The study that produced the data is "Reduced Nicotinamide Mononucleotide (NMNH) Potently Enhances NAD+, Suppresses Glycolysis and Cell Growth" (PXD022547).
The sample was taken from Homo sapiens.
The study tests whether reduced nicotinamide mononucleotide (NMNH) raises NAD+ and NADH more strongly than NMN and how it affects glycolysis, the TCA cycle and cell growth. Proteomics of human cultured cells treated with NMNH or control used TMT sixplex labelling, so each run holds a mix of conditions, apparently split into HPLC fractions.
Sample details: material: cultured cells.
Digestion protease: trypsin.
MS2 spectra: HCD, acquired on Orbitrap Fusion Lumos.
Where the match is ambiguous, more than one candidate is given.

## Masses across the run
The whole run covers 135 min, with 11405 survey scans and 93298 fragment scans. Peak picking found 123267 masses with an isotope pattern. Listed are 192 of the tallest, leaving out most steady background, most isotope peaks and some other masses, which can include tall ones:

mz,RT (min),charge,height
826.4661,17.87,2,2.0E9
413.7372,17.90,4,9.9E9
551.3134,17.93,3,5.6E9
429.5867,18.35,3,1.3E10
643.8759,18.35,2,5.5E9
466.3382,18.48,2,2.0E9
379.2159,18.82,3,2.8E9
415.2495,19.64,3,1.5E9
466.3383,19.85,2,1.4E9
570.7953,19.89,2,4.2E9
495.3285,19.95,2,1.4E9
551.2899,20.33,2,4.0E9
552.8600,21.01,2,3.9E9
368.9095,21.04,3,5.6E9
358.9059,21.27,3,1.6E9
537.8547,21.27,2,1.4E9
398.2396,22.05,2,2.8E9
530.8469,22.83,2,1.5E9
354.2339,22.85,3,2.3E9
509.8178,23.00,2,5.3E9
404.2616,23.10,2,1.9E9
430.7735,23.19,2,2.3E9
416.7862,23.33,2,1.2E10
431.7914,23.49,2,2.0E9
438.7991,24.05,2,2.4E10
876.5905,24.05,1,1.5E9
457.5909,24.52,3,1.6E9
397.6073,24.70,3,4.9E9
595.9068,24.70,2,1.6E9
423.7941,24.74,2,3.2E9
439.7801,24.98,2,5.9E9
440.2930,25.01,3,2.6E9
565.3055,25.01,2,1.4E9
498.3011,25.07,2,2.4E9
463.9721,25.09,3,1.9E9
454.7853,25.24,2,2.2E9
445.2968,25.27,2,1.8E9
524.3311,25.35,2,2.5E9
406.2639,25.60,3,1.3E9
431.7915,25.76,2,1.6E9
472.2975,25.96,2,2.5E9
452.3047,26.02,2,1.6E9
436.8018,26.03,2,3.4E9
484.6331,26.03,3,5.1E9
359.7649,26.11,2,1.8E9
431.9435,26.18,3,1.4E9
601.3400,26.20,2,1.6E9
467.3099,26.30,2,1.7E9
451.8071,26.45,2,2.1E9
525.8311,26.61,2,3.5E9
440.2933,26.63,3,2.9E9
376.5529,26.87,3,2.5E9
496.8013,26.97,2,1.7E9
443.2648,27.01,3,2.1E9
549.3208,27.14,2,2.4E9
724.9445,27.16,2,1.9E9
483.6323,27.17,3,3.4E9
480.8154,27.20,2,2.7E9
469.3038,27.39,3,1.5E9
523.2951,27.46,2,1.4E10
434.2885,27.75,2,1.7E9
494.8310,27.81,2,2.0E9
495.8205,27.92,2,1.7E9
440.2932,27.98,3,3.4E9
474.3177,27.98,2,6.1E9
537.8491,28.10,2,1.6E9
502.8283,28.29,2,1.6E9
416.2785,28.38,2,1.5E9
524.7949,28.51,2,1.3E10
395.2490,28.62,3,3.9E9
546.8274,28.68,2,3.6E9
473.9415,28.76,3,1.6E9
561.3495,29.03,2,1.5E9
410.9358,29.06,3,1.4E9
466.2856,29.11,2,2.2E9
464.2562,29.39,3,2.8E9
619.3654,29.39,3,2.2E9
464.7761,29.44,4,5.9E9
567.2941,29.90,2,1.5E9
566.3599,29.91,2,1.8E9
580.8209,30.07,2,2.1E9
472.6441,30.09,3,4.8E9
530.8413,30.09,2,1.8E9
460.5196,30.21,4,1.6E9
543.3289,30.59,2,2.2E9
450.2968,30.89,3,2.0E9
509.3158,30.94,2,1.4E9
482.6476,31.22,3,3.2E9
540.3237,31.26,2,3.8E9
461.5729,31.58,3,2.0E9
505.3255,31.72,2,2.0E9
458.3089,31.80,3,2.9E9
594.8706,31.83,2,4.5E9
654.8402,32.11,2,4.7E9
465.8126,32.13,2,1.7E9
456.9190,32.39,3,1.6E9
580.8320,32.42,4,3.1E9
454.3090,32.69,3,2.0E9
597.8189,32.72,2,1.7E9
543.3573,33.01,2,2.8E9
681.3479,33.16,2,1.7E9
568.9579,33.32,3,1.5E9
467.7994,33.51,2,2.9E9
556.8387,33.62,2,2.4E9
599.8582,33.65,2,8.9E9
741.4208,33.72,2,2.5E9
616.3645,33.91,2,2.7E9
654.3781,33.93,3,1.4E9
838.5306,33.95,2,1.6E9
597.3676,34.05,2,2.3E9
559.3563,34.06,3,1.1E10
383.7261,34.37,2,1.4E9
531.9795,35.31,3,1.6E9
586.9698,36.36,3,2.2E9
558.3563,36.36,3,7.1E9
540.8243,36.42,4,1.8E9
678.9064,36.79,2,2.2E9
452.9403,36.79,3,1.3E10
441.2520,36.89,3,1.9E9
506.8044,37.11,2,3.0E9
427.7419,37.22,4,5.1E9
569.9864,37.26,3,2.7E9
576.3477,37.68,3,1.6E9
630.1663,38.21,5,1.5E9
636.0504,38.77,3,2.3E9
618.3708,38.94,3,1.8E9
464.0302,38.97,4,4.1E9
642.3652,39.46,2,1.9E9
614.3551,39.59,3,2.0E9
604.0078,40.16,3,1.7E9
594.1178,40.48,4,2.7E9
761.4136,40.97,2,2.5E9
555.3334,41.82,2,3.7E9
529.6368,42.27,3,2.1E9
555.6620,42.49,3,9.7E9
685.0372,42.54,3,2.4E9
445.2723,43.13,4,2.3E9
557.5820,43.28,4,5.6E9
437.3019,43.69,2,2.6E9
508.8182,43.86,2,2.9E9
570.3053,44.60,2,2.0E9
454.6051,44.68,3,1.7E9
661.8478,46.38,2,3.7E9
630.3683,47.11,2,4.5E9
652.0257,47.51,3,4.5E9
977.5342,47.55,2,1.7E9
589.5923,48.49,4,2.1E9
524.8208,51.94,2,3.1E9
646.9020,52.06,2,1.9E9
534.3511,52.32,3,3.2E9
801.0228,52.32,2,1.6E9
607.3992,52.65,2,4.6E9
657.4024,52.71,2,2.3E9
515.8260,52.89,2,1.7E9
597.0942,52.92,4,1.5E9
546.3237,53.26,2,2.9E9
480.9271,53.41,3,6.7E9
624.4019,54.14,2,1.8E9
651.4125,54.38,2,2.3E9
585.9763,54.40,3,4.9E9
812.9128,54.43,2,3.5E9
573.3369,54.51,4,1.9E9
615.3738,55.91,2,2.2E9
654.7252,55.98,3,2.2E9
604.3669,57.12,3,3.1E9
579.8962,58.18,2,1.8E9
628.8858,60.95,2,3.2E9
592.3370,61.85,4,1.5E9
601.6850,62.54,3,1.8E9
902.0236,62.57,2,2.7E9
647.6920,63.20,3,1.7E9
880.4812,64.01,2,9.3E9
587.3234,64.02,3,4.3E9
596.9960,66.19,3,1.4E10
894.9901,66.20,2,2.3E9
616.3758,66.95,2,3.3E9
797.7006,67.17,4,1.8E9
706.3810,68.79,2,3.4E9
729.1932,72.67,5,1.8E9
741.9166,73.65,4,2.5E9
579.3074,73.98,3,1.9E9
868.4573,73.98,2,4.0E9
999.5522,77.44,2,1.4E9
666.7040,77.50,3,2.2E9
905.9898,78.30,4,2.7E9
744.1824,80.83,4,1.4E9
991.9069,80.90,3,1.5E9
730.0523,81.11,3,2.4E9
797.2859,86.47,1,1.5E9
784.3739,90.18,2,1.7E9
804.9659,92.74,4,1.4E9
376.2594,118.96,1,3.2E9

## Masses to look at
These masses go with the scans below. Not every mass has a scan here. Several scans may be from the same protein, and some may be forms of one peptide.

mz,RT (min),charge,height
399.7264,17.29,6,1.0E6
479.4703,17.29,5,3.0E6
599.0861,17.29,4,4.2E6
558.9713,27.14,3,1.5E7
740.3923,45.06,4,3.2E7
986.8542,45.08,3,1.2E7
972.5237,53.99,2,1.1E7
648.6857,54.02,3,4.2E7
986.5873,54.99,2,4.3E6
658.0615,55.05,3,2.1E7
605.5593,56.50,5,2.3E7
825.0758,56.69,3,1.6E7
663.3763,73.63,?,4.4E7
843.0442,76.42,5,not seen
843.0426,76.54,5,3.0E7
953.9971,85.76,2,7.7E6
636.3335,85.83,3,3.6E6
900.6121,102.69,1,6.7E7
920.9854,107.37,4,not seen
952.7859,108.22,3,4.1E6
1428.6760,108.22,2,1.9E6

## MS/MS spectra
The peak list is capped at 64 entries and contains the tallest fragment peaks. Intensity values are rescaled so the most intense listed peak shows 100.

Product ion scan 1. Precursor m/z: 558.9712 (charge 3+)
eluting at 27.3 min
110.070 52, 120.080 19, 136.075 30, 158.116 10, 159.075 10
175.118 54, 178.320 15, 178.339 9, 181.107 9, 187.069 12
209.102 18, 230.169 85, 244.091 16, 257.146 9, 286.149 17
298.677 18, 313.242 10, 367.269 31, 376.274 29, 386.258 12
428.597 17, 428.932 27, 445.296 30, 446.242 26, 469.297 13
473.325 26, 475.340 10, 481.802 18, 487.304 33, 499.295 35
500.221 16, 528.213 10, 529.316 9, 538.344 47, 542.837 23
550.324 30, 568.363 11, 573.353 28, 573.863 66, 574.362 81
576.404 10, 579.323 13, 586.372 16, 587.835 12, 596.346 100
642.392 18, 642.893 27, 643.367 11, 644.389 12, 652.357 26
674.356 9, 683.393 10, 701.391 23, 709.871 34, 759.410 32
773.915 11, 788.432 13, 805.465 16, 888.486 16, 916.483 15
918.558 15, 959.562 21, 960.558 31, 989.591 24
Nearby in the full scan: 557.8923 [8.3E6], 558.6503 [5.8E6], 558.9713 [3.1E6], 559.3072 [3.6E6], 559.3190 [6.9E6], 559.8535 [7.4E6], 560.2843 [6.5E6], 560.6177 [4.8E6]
Fragment matches:
136.075: Y immonium
175.118: y1
230.169: intact tag
286.149: y2-NH3
298.677: y5(2+)
469.297: b2-H2O
487.304: b2
499.295: y4
568.363: b3-H2O
579.323: y5-NH3
586.372: b3
596.346: y5
683.393: b4-H2O
759.410: y6
788.432: b5
916.483: b6
Likeliest peptide: EK(tmt)VDSQYPPVQR
Estimated probability: 0.99
Runners-up: nothing close

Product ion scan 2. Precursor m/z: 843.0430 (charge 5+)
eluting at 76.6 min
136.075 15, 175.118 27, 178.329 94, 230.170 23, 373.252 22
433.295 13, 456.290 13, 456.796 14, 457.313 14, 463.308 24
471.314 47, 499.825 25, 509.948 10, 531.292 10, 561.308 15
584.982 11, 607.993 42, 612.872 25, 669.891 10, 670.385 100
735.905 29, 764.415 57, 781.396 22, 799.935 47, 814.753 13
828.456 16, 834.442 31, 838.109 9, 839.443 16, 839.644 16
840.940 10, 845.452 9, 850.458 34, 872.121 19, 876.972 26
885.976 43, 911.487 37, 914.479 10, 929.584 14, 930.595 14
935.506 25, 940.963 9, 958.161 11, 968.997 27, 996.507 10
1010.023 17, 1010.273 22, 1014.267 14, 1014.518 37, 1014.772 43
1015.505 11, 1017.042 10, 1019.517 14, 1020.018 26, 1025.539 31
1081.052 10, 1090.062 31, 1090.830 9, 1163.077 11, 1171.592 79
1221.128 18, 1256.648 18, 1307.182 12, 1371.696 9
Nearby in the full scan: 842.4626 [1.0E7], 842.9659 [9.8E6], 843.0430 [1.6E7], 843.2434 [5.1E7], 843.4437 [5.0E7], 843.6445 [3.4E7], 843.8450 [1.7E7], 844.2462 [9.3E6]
Fragment matches:
136.075: Y immonium
175.118: y1
230.170: intact tag
373.252: b3(2+)
471.314: b5(2+)
499.825: b6(2+)
531.292: y11(3+)
607.993: y13(3+)
612.872: b8(2+)
670.385: b9(2+)
735.905: b10(2+)
764.415: b11(2+)
781.396: y17(3+)
799.935: b12(2+)
834.442: y7
838.109: y19(3+)
839.443: parent-H2O(5+)
839.644: parent-NH3(5+)
850.458: b13(2+)
876.972: b14-H2O(2+)
885.976: b14(2+)
911.487: y13(2+)
914.479: y22(3+)
935.506: b15(2+)
958.161: y23(3+)
968.997: y14(2+)
1017.042: b16(2+)
1025.539: y15(2+)
1081.052: y16-H2O(2+)
1090.062: y16(2+)
1163.077: y17-NH3(2+)
1171.592: y17(2+)
1221.128: y18(2+)
1256.648: y19(2+)
1307.182: y20(2+)
Likeliest peptide: (tmt)-SAK(tmt)PVGPEDMGATAVYELDTEK(tmt)ERDAQAIFER
Estimated probability: 0.99
Runners-up: nothing close

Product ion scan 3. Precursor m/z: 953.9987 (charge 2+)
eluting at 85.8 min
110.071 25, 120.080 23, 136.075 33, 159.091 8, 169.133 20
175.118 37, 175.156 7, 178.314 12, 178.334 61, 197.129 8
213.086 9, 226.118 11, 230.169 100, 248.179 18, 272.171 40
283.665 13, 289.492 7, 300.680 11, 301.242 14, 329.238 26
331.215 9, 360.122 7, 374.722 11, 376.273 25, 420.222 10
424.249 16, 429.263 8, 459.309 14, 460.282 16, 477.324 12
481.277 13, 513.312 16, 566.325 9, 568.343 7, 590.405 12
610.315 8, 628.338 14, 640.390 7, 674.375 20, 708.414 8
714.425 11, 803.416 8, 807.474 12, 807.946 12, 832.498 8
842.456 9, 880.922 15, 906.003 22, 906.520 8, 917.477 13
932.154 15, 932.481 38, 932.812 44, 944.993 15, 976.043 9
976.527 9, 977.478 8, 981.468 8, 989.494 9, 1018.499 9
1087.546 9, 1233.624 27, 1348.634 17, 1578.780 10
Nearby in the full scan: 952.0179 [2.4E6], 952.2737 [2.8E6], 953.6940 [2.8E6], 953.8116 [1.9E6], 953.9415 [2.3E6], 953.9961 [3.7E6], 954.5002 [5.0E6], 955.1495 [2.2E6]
Fragment matches:
159.091: W immonium
175.118: y1
230.169: intact tag
301.242: a1
329.238: b1
460.282: b2
674.375: b4
803.416: b5
917.477: b6
944.993: parent-H2O(2+)
1018.499: b7
1087.546: y9-NH3
1233.624: y10
1348.634: y11
1578.780: y13
Likeliest peptide: (tmt)-VMVDENTWTNLLSR
Estimated probability: 0.99
Runners-up: nothing close

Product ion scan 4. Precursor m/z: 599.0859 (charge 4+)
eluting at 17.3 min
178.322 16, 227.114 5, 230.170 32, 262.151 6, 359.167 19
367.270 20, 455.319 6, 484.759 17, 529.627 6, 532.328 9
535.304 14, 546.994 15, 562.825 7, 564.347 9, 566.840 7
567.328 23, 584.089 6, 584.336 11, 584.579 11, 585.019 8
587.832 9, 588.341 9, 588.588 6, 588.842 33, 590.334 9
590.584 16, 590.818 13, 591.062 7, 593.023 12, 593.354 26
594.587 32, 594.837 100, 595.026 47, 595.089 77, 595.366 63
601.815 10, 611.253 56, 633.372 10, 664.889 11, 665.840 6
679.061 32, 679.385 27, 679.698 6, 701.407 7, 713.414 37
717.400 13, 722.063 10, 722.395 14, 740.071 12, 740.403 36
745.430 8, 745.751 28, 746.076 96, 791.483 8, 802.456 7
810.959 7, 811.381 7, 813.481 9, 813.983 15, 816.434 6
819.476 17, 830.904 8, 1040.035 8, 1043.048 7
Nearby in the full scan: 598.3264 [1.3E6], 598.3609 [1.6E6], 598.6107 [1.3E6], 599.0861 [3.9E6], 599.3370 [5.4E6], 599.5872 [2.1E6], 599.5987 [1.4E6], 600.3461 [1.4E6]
Fragment matches:
227.114: b2-NH3
230.170: intact tag
359.167: b3
367.270: y2(2+)
484.759: b6(2+)
532.328: y5(2+)
594.587: parent-H2O(4+)
594.837: parent-NH3(4+)
595.026: y9(3+)
595.089: parent-NH3(4+) iso1
595.366: y9(3+) iso1
601.815: b8(2+)
611.253: b5
633.372: y10(3+)
664.889: y7(2+)
665.840: b9(2+)
679.061: y11(3+)
713.414: y8(2+)
717.400: y12(3+)
830.904: b12(2+)
Likeliest peptide: SRDHDK(tmt)PHQQSDK(tmt)K(tmt)
Estimated probability: 0.99
Runners-up: nothing close

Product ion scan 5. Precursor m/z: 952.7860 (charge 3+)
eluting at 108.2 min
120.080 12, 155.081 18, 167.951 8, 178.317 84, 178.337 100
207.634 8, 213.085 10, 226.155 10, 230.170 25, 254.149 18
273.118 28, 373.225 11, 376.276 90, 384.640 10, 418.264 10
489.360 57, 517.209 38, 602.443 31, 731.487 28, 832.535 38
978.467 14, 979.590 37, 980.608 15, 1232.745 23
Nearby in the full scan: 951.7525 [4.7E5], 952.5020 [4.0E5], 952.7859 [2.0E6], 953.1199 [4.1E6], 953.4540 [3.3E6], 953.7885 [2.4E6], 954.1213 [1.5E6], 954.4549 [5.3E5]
Fragment matches:
120.080: F immonium
155.081: int. PG
213.085: int. DP
230.170: intact tag
254.149: int. PGV
273.118: int. TGN
376.276: y1
489.360: y2
517.209: b5
602.443: y3
731.487: y4
832.535: y5
1232.745: y9
Likeliest peptide: (ac)-MTGNAGEWC(cam)LMESDPGVFTELIK(tmt)
Estimated probability: 0.90
Runners-up: nothing close

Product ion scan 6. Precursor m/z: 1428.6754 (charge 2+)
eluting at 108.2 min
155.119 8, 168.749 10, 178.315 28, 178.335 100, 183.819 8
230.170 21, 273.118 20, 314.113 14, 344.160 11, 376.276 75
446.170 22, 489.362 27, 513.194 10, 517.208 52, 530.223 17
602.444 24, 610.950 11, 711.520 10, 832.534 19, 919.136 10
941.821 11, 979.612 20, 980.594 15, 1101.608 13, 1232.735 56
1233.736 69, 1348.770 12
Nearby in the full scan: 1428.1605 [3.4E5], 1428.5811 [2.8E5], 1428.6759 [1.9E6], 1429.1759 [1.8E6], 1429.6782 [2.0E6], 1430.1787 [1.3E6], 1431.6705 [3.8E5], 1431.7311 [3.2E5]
Same neutral mass as scan 5, in a different charge state and at about the same time. Recurring here: that scan's b5, y1, y2, y3, y5 and y9.
Fragment matches:
230.170: intact tag
273.118: int. TGN
314.113: b3-H2O
376.276: y1
446.170: b4
489.362: y2
517.208: b5
602.444: y3
832.534: y5
979.612: y6
1232.735: y9
1233.736: y9 iso1
Likeliest peptide: (ac)-MTGNAGEWC(cam)LMESDPGVFTELIK(tmt)
Estimated probability: 0.90
Runners-up: nothing close

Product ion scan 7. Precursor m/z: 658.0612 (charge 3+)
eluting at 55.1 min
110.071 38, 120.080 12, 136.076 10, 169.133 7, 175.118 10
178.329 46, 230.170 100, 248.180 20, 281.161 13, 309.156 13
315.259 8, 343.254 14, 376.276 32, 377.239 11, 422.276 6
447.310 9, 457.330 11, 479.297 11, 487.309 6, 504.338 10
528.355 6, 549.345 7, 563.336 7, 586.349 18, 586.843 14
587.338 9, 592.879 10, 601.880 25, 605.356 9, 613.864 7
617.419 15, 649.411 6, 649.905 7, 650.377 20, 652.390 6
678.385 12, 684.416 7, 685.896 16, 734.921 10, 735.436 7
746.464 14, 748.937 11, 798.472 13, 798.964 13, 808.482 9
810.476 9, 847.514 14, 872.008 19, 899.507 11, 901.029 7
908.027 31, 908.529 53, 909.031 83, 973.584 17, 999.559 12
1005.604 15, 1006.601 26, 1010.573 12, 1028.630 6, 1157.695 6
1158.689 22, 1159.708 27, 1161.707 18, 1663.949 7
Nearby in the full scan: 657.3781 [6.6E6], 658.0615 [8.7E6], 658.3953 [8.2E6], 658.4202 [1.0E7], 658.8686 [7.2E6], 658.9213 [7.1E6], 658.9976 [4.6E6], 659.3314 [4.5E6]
Fragment matches:
120.080: F immonium
136.076: Y immonium
230.170: intact tag
376.276: y1
377.239: b1
487.309: y2-NH3
504.338: y2
563.336: b5(2+)
587.338: b3-H2O
605.356: b3
613.864: b6(2+)
617.419: y3
652.390: parent-NH3(3+)
678.385: b7(2+)
684.416: y7(2+)
734.921: b8(2+)
746.464: y4
748.937: y8(2+)
798.472: y9(2+)
798.964: b9(2+)
847.514: y5
1010.573: y6
Likeliest peptide: (tmt)-FVEK(tmt)YTELQK(tmt)
Estimated probability: 0.99
Runners-up: nothing close

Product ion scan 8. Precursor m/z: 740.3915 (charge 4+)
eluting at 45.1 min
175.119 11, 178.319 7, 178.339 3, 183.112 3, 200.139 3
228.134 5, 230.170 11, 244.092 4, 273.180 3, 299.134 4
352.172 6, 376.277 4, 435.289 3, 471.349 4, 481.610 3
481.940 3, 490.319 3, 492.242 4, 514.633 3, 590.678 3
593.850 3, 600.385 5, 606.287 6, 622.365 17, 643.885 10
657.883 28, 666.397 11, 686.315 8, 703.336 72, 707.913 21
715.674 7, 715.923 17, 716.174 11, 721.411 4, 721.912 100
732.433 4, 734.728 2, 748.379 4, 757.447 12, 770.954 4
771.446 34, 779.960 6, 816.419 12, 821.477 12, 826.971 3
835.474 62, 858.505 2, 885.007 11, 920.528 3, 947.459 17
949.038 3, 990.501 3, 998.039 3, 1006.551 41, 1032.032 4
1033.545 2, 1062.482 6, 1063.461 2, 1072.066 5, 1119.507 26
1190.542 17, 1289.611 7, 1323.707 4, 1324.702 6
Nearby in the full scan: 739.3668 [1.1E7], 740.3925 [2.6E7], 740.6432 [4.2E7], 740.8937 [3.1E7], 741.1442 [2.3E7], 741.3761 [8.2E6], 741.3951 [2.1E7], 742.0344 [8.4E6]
Fragment matches:
175.119: y1
200.139: int. QV-CO
228.134: int. QV
230.170: intact tag
244.092: int. AGD
299.134: int. PNS
352.172: y6(2+)
435.289: b5(2+)
471.349: b2
481.610: b11(3+)
481.940: b11(3+) iso1
492.242: y4
514.633: b12(3+)
593.850: b8(2+)
600.385: b3
606.287: y5
622.365: b9(2+)
657.883: b10(2+)
686.315: y6-NH3
703.336: y6
721.912: b11(2+)
771.446: b12(2+)
816.419: y7
835.474: b13(2+)
885.007: b14(2+)
920.528: b15(2+)
947.459: y8
949.038: b16(2+)
998.039: b17-NH3(2+)
1006.551: b17(2+)
1062.482: y9
1072.066: b18(2+)
1119.507: y10
1190.542: y11
1289.611: y12
Likeliest peptide: IK(tmt)EIRESTGAQVQVAGDMLPNSTER
Estimated probability: 0.99
Runners-up: nothing close

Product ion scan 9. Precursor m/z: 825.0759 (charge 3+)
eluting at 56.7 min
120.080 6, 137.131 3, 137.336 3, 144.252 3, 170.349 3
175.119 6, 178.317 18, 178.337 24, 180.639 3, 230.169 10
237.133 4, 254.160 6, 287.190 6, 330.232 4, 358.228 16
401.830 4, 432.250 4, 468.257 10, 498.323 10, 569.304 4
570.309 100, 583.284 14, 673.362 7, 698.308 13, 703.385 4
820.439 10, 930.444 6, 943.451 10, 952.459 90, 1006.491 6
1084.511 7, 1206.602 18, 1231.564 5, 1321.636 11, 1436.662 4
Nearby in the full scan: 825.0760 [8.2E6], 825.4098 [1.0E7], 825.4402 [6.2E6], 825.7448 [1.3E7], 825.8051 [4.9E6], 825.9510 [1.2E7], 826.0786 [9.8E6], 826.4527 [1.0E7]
Fragment matches:
120.080: F immonium
175.119: y1
230.169: intact tag
254.160: int. PR
287.190: b1
330.232: a2
358.228: b2
468.257: int. DPRV
570.309: b4
583.284: int. PRVDD
673.362: y6
698.308: int. PRVDDD
943.451: y17-H2O(2+)
952.459: y17(2+)
1006.491: y9
1206.602: y11
1321.636: y12
1436.662: y13
Likeliest peptide: (tmt)-GAPDPRVDDDSLGEFPVTNSR
Estimated probability: 0.99
Runners-up: nothing close

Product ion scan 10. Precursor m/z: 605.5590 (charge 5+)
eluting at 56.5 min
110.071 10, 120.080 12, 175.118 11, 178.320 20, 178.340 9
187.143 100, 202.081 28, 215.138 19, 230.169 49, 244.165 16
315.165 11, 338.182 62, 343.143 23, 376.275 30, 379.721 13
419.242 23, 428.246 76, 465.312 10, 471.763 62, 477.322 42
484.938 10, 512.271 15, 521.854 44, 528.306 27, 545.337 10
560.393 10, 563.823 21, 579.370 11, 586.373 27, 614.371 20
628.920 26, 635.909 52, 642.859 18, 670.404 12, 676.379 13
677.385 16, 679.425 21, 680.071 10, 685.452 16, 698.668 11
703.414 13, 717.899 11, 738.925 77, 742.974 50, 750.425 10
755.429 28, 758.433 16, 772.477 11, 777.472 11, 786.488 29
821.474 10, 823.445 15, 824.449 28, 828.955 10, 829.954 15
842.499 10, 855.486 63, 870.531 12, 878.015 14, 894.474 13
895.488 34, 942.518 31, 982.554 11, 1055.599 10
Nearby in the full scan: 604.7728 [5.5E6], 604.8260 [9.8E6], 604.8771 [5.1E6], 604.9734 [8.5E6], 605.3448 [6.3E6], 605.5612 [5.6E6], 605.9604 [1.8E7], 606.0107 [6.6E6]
Fragment matches:
110.071: H immonium
187.143: a2
215.138: b2
230.169: intact tag
376.275: y1
379.721: y5(2+)
419.242: y6-H2O(2+)
428.246: y6(2+)
471.763: y7(2+)
477.322: y2
484.938: y13(3+)
528.306: y8(2+)
563.823: y9(2+)
586.373: int. LDK(tmt)
628.920: b7(2+)
642.859: y11(2+)
685.452: b8(2+)
717.899: y13-H2O(2+)
742.974: b9(2+)
758.433: y5
786.488: b10(2+)
855.486: y6
870.531: b12(2+)
942.518: y7
1055.599: y8
Likeliest peptide: TILDK(tmt)VK(tmt)LDSPAGTALSPSGHTK(tmt)
Estimated probability: 0.99
Runners-up: nothing close

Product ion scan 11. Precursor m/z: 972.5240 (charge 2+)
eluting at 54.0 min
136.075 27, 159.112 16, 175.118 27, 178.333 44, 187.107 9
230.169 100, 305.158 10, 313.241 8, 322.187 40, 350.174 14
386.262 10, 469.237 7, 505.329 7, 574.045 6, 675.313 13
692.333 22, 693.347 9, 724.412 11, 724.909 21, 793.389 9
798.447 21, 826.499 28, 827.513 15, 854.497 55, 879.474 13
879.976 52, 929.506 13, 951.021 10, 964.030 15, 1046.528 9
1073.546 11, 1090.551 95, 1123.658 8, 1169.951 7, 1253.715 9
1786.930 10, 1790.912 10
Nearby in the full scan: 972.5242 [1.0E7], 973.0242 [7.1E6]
Fragment matches:
136.075: Y immonium
159.112: a2
175.118: y1
187.107: b2
230.169: intact tag
305.158: y2-NH3
322.187: y2
350.174: b3
505.329: int. FK(tmt)
675.313: y6-NH3
692.333: y6
724.412: y11(2+)
793.389: y7
826.499: a5
854.497: b5
879.474: y13(2+)
1090.551: y10
Likeliest peptide: SVYFK(tmt)PSLTPSGEFR
Estimated probability: 0.99
Runners-up: nothing close

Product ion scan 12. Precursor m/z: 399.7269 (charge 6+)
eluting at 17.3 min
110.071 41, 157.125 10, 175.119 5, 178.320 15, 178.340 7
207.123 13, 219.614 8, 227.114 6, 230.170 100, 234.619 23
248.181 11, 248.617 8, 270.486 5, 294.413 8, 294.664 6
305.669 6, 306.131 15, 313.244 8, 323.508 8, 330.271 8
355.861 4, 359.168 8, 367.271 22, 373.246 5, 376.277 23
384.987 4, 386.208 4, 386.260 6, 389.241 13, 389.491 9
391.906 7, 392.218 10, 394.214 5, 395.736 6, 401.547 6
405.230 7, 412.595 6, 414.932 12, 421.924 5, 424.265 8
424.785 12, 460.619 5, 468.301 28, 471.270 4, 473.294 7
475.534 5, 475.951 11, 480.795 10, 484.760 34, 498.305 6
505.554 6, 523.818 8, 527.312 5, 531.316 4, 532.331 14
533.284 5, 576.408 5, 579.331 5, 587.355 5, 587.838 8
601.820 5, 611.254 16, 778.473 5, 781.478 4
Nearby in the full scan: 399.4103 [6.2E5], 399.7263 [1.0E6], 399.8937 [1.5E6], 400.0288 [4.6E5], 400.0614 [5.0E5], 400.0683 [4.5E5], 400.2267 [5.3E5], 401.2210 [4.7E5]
Same neutral mass as scan 4, in a different charge state and at about the same time. Recurring here: that scan's b3, b5, b6(2+), b8(2+), y2(2+) and y5(2+).
Fragment matches:
110.071: H immonium
227.114: b2-NH3
230.170: intact tag
248.617: b4(2+)
306.131: b5(2+)
323.508: b6(3+)
355.861: b7(3+)
359.168: b3
367.271: y2(2+)
376.277: y1
401.547: b8(3+)
424.785: y3(2+)
468.301: y4(2+)
473.294: int. DK(tmt)
475.951: y8(3+)
484.760: b6(2+)
523.818: y5-NH3(2+)
532.331: y5(2+)
533.284: b7(2+)
587.355: y6-H2O(2+)
601.820: b8(2+)
611.254: b5
Likeliest peptide: SRDHDK(tmt)PHQQSDK(tmt)K(tmt)
Estimated probability: 0.99
Runners-up: nothing close

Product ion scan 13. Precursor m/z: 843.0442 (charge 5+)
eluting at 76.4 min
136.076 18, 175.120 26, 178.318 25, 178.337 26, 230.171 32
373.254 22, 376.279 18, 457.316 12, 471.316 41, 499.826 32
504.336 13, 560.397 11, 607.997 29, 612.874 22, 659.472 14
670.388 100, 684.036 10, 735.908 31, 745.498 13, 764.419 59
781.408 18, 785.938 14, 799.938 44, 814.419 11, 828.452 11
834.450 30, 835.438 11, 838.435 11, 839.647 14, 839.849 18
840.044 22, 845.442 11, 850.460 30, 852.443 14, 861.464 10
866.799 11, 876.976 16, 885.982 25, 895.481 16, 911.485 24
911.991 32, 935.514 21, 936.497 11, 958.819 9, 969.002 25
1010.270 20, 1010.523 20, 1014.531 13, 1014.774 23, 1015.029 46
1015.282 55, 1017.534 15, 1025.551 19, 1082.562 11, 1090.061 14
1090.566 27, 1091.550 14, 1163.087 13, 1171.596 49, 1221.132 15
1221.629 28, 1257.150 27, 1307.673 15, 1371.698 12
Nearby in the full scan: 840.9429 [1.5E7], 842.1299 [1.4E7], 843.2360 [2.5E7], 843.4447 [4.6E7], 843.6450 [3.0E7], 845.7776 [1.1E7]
Same precursor as scan 2 and at about the same time. Shared peaks include that scan's y13(2+), y13(3+), y14(2+), y15(2+), y16(2+), y17(2+), y17(3+) and y18(2+).
Fragment matches:
136.076: Y immonium
175.120: y1
230.171: intact tag
373.254: b3(2+)
471.316: b5(2+)
499.826: b6(2+)
607.997: y13(3+)
612.874: b8(2+)
670.388: b9(2+)
684.036: y15(3+)
735.908: b10(2+)
745.498: b3
764.419: b11(2+)
781.408: y17(3+)
799.938: b12(2+)
814.419: y18(3+)
834.450: y7
839.647: parent-NH3(5+)
839.849: parent-NH3(5+) iso1
840.044: parent-NH3(5+) iso2
850.460: b13(2+)
876.976: b14-H2O(2+)
885.982: b14(2+)
911.485: y13(2+)
911.991: y13(2+) iso1
935.514: b15(2+)
969.002: y14(2+)
1025.551: y15(2+)
1090.061: y16(2+)
1090.566: y16(2+) iso1
1163.087: y17-NH3(2+)
1171.596: y17(2+)
1221.132: y18(2+)
1221.629: y18(2+) iso1
Likeliest peptide: (tmt)-SAK(tmt)PVGPEDMGATAVYELDTEK(tmt)ERDAQAIFER
Estimated probability: 0.99
Runners-up: nothing close

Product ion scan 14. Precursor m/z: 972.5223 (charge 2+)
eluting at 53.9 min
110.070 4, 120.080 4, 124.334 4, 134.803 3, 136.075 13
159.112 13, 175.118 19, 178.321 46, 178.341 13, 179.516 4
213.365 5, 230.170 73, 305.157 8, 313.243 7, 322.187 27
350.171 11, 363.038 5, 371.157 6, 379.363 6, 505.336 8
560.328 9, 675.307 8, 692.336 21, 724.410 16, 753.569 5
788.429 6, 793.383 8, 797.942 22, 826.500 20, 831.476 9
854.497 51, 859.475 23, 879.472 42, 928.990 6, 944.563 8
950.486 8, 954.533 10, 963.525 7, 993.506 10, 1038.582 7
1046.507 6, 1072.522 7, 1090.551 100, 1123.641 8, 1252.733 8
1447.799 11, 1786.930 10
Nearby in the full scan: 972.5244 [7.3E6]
The same precursor as scan 11 and at about the same time. Shared peaks include that scan's b5, y1, y2, y6, y7, y10, y11(2+) and y13(2+).
Fragment matches:
120.080: F immonium
136.075: Y immonium
159.112: a2
175.118: y1
230.170: intact tag
305.157: y2-NH3
322.187: y2
350.171: b3
371.157: int. PSGE
505.336: int. FK(tmt)
675.307: y6-NH3
692.336: y6
724.410: y11(2+)
793.383: y7
797.942: y12(2+)
826.500: a5
854.497: b5
879.472: y13(2+)
963.525: parent-H2O(2+)
993.506: y9
1038.582: b7
1090.551: y10
1447.799: y11
Likeliest peptide: SVYFK(tmt)PSLTPSGEFR
Estimated probability: 0.99
Runners-up: nothing close

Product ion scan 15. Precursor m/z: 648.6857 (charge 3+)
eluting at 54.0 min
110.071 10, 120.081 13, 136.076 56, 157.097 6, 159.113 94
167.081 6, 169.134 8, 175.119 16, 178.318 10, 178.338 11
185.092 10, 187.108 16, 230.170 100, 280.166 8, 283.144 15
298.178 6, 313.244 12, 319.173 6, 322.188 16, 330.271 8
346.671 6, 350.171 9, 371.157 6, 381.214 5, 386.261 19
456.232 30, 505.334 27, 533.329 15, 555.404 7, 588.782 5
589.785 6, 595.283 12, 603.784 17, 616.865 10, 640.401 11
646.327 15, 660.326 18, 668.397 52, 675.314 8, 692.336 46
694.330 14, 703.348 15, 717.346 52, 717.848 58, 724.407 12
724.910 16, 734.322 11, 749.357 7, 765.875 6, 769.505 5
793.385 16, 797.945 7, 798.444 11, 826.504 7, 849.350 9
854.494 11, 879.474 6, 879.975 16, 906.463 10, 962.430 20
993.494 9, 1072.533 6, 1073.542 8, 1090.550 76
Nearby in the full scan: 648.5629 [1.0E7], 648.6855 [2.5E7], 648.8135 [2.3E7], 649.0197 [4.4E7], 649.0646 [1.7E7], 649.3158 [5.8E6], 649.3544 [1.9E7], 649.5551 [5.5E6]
The same neutral mass as scan 11, in a different charge state and at about the same time. Shared peaks include scan 11's b5, y1, y2, y6, y7, y10, y11(2+) and y13(2+).
Fragment matches:
120.081: F immonium
136.076: Y immonium
159.113: a2
175.119: y1
187.108: b2
230.170: intact tag
280.166: int. PSL-H2O
298.178: int. PSL
322.188: y2
346.671: y6(2+)
350.171: b3
371.157: int. PSGE
595.283: y5
668.397: int. YFK(tmt)
675.314: y6-NH3
692.336: y6
724.407: y11(2+)
724.910: y11(2+) iso1
793.385: y7
797.945: y12(2+)
798.444: y12(2+) iso1
826.504: a5
854.494: b5
879.474: y13(2+)
906.463: y8
993.494: y9
1072.533: y10-H2O
1090.550: y10
Likeliest peptide: SVYFK(tmt)PSLTPSGEFR
Estimated probability: 0.99
Runners-up: nothing close

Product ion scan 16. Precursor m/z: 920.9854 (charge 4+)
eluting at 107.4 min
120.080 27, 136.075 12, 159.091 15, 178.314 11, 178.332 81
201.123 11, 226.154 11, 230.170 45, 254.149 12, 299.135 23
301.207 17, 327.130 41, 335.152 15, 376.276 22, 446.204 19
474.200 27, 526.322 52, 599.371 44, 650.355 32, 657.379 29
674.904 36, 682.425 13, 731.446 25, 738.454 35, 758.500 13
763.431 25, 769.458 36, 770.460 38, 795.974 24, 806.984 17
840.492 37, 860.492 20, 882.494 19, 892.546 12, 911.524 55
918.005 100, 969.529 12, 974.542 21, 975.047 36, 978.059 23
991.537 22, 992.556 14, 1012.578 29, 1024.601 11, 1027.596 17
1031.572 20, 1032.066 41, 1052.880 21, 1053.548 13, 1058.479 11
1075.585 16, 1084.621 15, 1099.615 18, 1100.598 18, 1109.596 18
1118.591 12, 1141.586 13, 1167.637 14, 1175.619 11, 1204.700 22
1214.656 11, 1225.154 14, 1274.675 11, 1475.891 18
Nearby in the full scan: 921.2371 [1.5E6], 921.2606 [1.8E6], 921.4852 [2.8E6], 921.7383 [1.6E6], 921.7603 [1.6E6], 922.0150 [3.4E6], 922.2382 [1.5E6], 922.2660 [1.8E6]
Fragment matches:
120.080: F immonium
201.123: int. VT
230.170: intact tag
301.207: b1
526.322: y5
650.355: b4
674.904: b8(2+)
682.425: y6
731.446: b9(2+)
763.431: b5
769.458: y7
795.974: b10(2+)
840.492: y8
860.492: b11(2+)
911.524: y9
918.005: b12(2+)
974.542: b13(2+)
975.047: b13(2+) iso1
991.537: b7
1012.578: y10
1031.572: b14(2+)
1032.066: b14(2+) iso1
1099.615: y11
1109.596: b16-H2O(2+)
1118.591: b16(2+)
1175.619: b17-NH3(2+)
Likeliest peptide: (tmt)-AFAMIIDK(tmt)LEEDINSSMTNSTAASRPPVTL
Estimated probability: 0.99
Runners-up: nothing close

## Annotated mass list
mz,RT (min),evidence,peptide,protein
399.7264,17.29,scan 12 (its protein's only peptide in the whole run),SRDHDK(tmt)PHQQSDK(tmt)K(tmt),ZC3H4 (rests on one peptide)
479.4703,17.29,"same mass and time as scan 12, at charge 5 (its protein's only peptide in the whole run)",SRDHDK(tmt)PHQQSDK(tmt)K(tmt),ZC3H4 (rests on one peptide)
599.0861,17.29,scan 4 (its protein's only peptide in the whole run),SRDHDK(tmt)PHQQSDK(tmt)K(tmt),ZC3H4 (rests on one peptide)
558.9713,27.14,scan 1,EK(tmt)VDSQYPPVQR,NUP153
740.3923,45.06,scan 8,IK(tmt)EIRESTGAQVQVAGDMLPNSTER,PCBP1 (or a close relative)
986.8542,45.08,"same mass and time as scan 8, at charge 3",IK(tmt)EIRESTGAQVQVAGDMLPNSTER,PCBP1 (or a close relative)
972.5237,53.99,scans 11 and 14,SVYFK(tmt)PSLTPSGEFR,NUP153
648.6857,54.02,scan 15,SVYFK(tmt)PSLTPSGEFR,NUP153
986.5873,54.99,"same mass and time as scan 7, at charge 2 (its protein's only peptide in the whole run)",(tmt)-FVEK(tmt)YTELQK(tmt),MRPS23 (rests on one peptide)
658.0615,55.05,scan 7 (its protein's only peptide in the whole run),(tmt)-FVEK(tmt)YTELQK(tmt),MRPS23 (rests on one peptide)
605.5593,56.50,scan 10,TILDK(tmt)VK(tmt)LDSPAGTALSPSGHTK(tmt),PYCR1
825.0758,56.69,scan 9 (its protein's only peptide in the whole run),(tmt)-GAPDPRVDDDSLGEFPVTNSR,DPF2 (rests on one peptide)
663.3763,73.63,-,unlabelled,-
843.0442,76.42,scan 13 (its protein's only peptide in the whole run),(tmt)-SAK(tmt)PVGPEDMGATAVYELDTEK(tmt)ERDAQAIFER,RNF113A (rests on one peptide)
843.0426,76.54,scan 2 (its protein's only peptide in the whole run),(tmt)-SAK(tmt)PVGPEDMGATAVYELDTEK(tmt)ERDAQAIFER,RNF113A (rests on one peptide)
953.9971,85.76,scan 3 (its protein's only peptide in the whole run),(tmt)-VMVDENTWTNLLSR,CEP44 (rests on one peptide)
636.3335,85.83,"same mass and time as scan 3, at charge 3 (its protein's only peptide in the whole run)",(tmt)-VMVDENTWTNLLSR,CEP44 (rests on one peptide)
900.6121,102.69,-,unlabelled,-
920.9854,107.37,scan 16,(tmt)-AFAMIIDK(tmt)LEEDINSSMTNSTAASRPPVTL,PCBP1
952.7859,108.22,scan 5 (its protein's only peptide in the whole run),(ac)-MTGNAGEWC(cam)LMESDPGVFTELIK(tmt),UCHL5 (rests on one peptide)
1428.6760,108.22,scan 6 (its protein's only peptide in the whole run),(ac)-MTGNAGEWC(cam)LMESDPGVFTELIK(tmt),UCHL5 (rests on one peptide)

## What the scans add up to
- Scans 1, 11, 14 and 15: 2 peptides of Nuclear pore complex protein Nup153 (NUP153, P49790). These scans cover residues 355-366 and 380-394 of its 1475 residues.
- Scans 8 and 16: 2 peptides of Poly(rC)-binding protein 1 (PCBP1, Q15365). These scans cover residues 71-100 and 120-144 of its 356 residues. 1 of the peptides could also come from a close relative.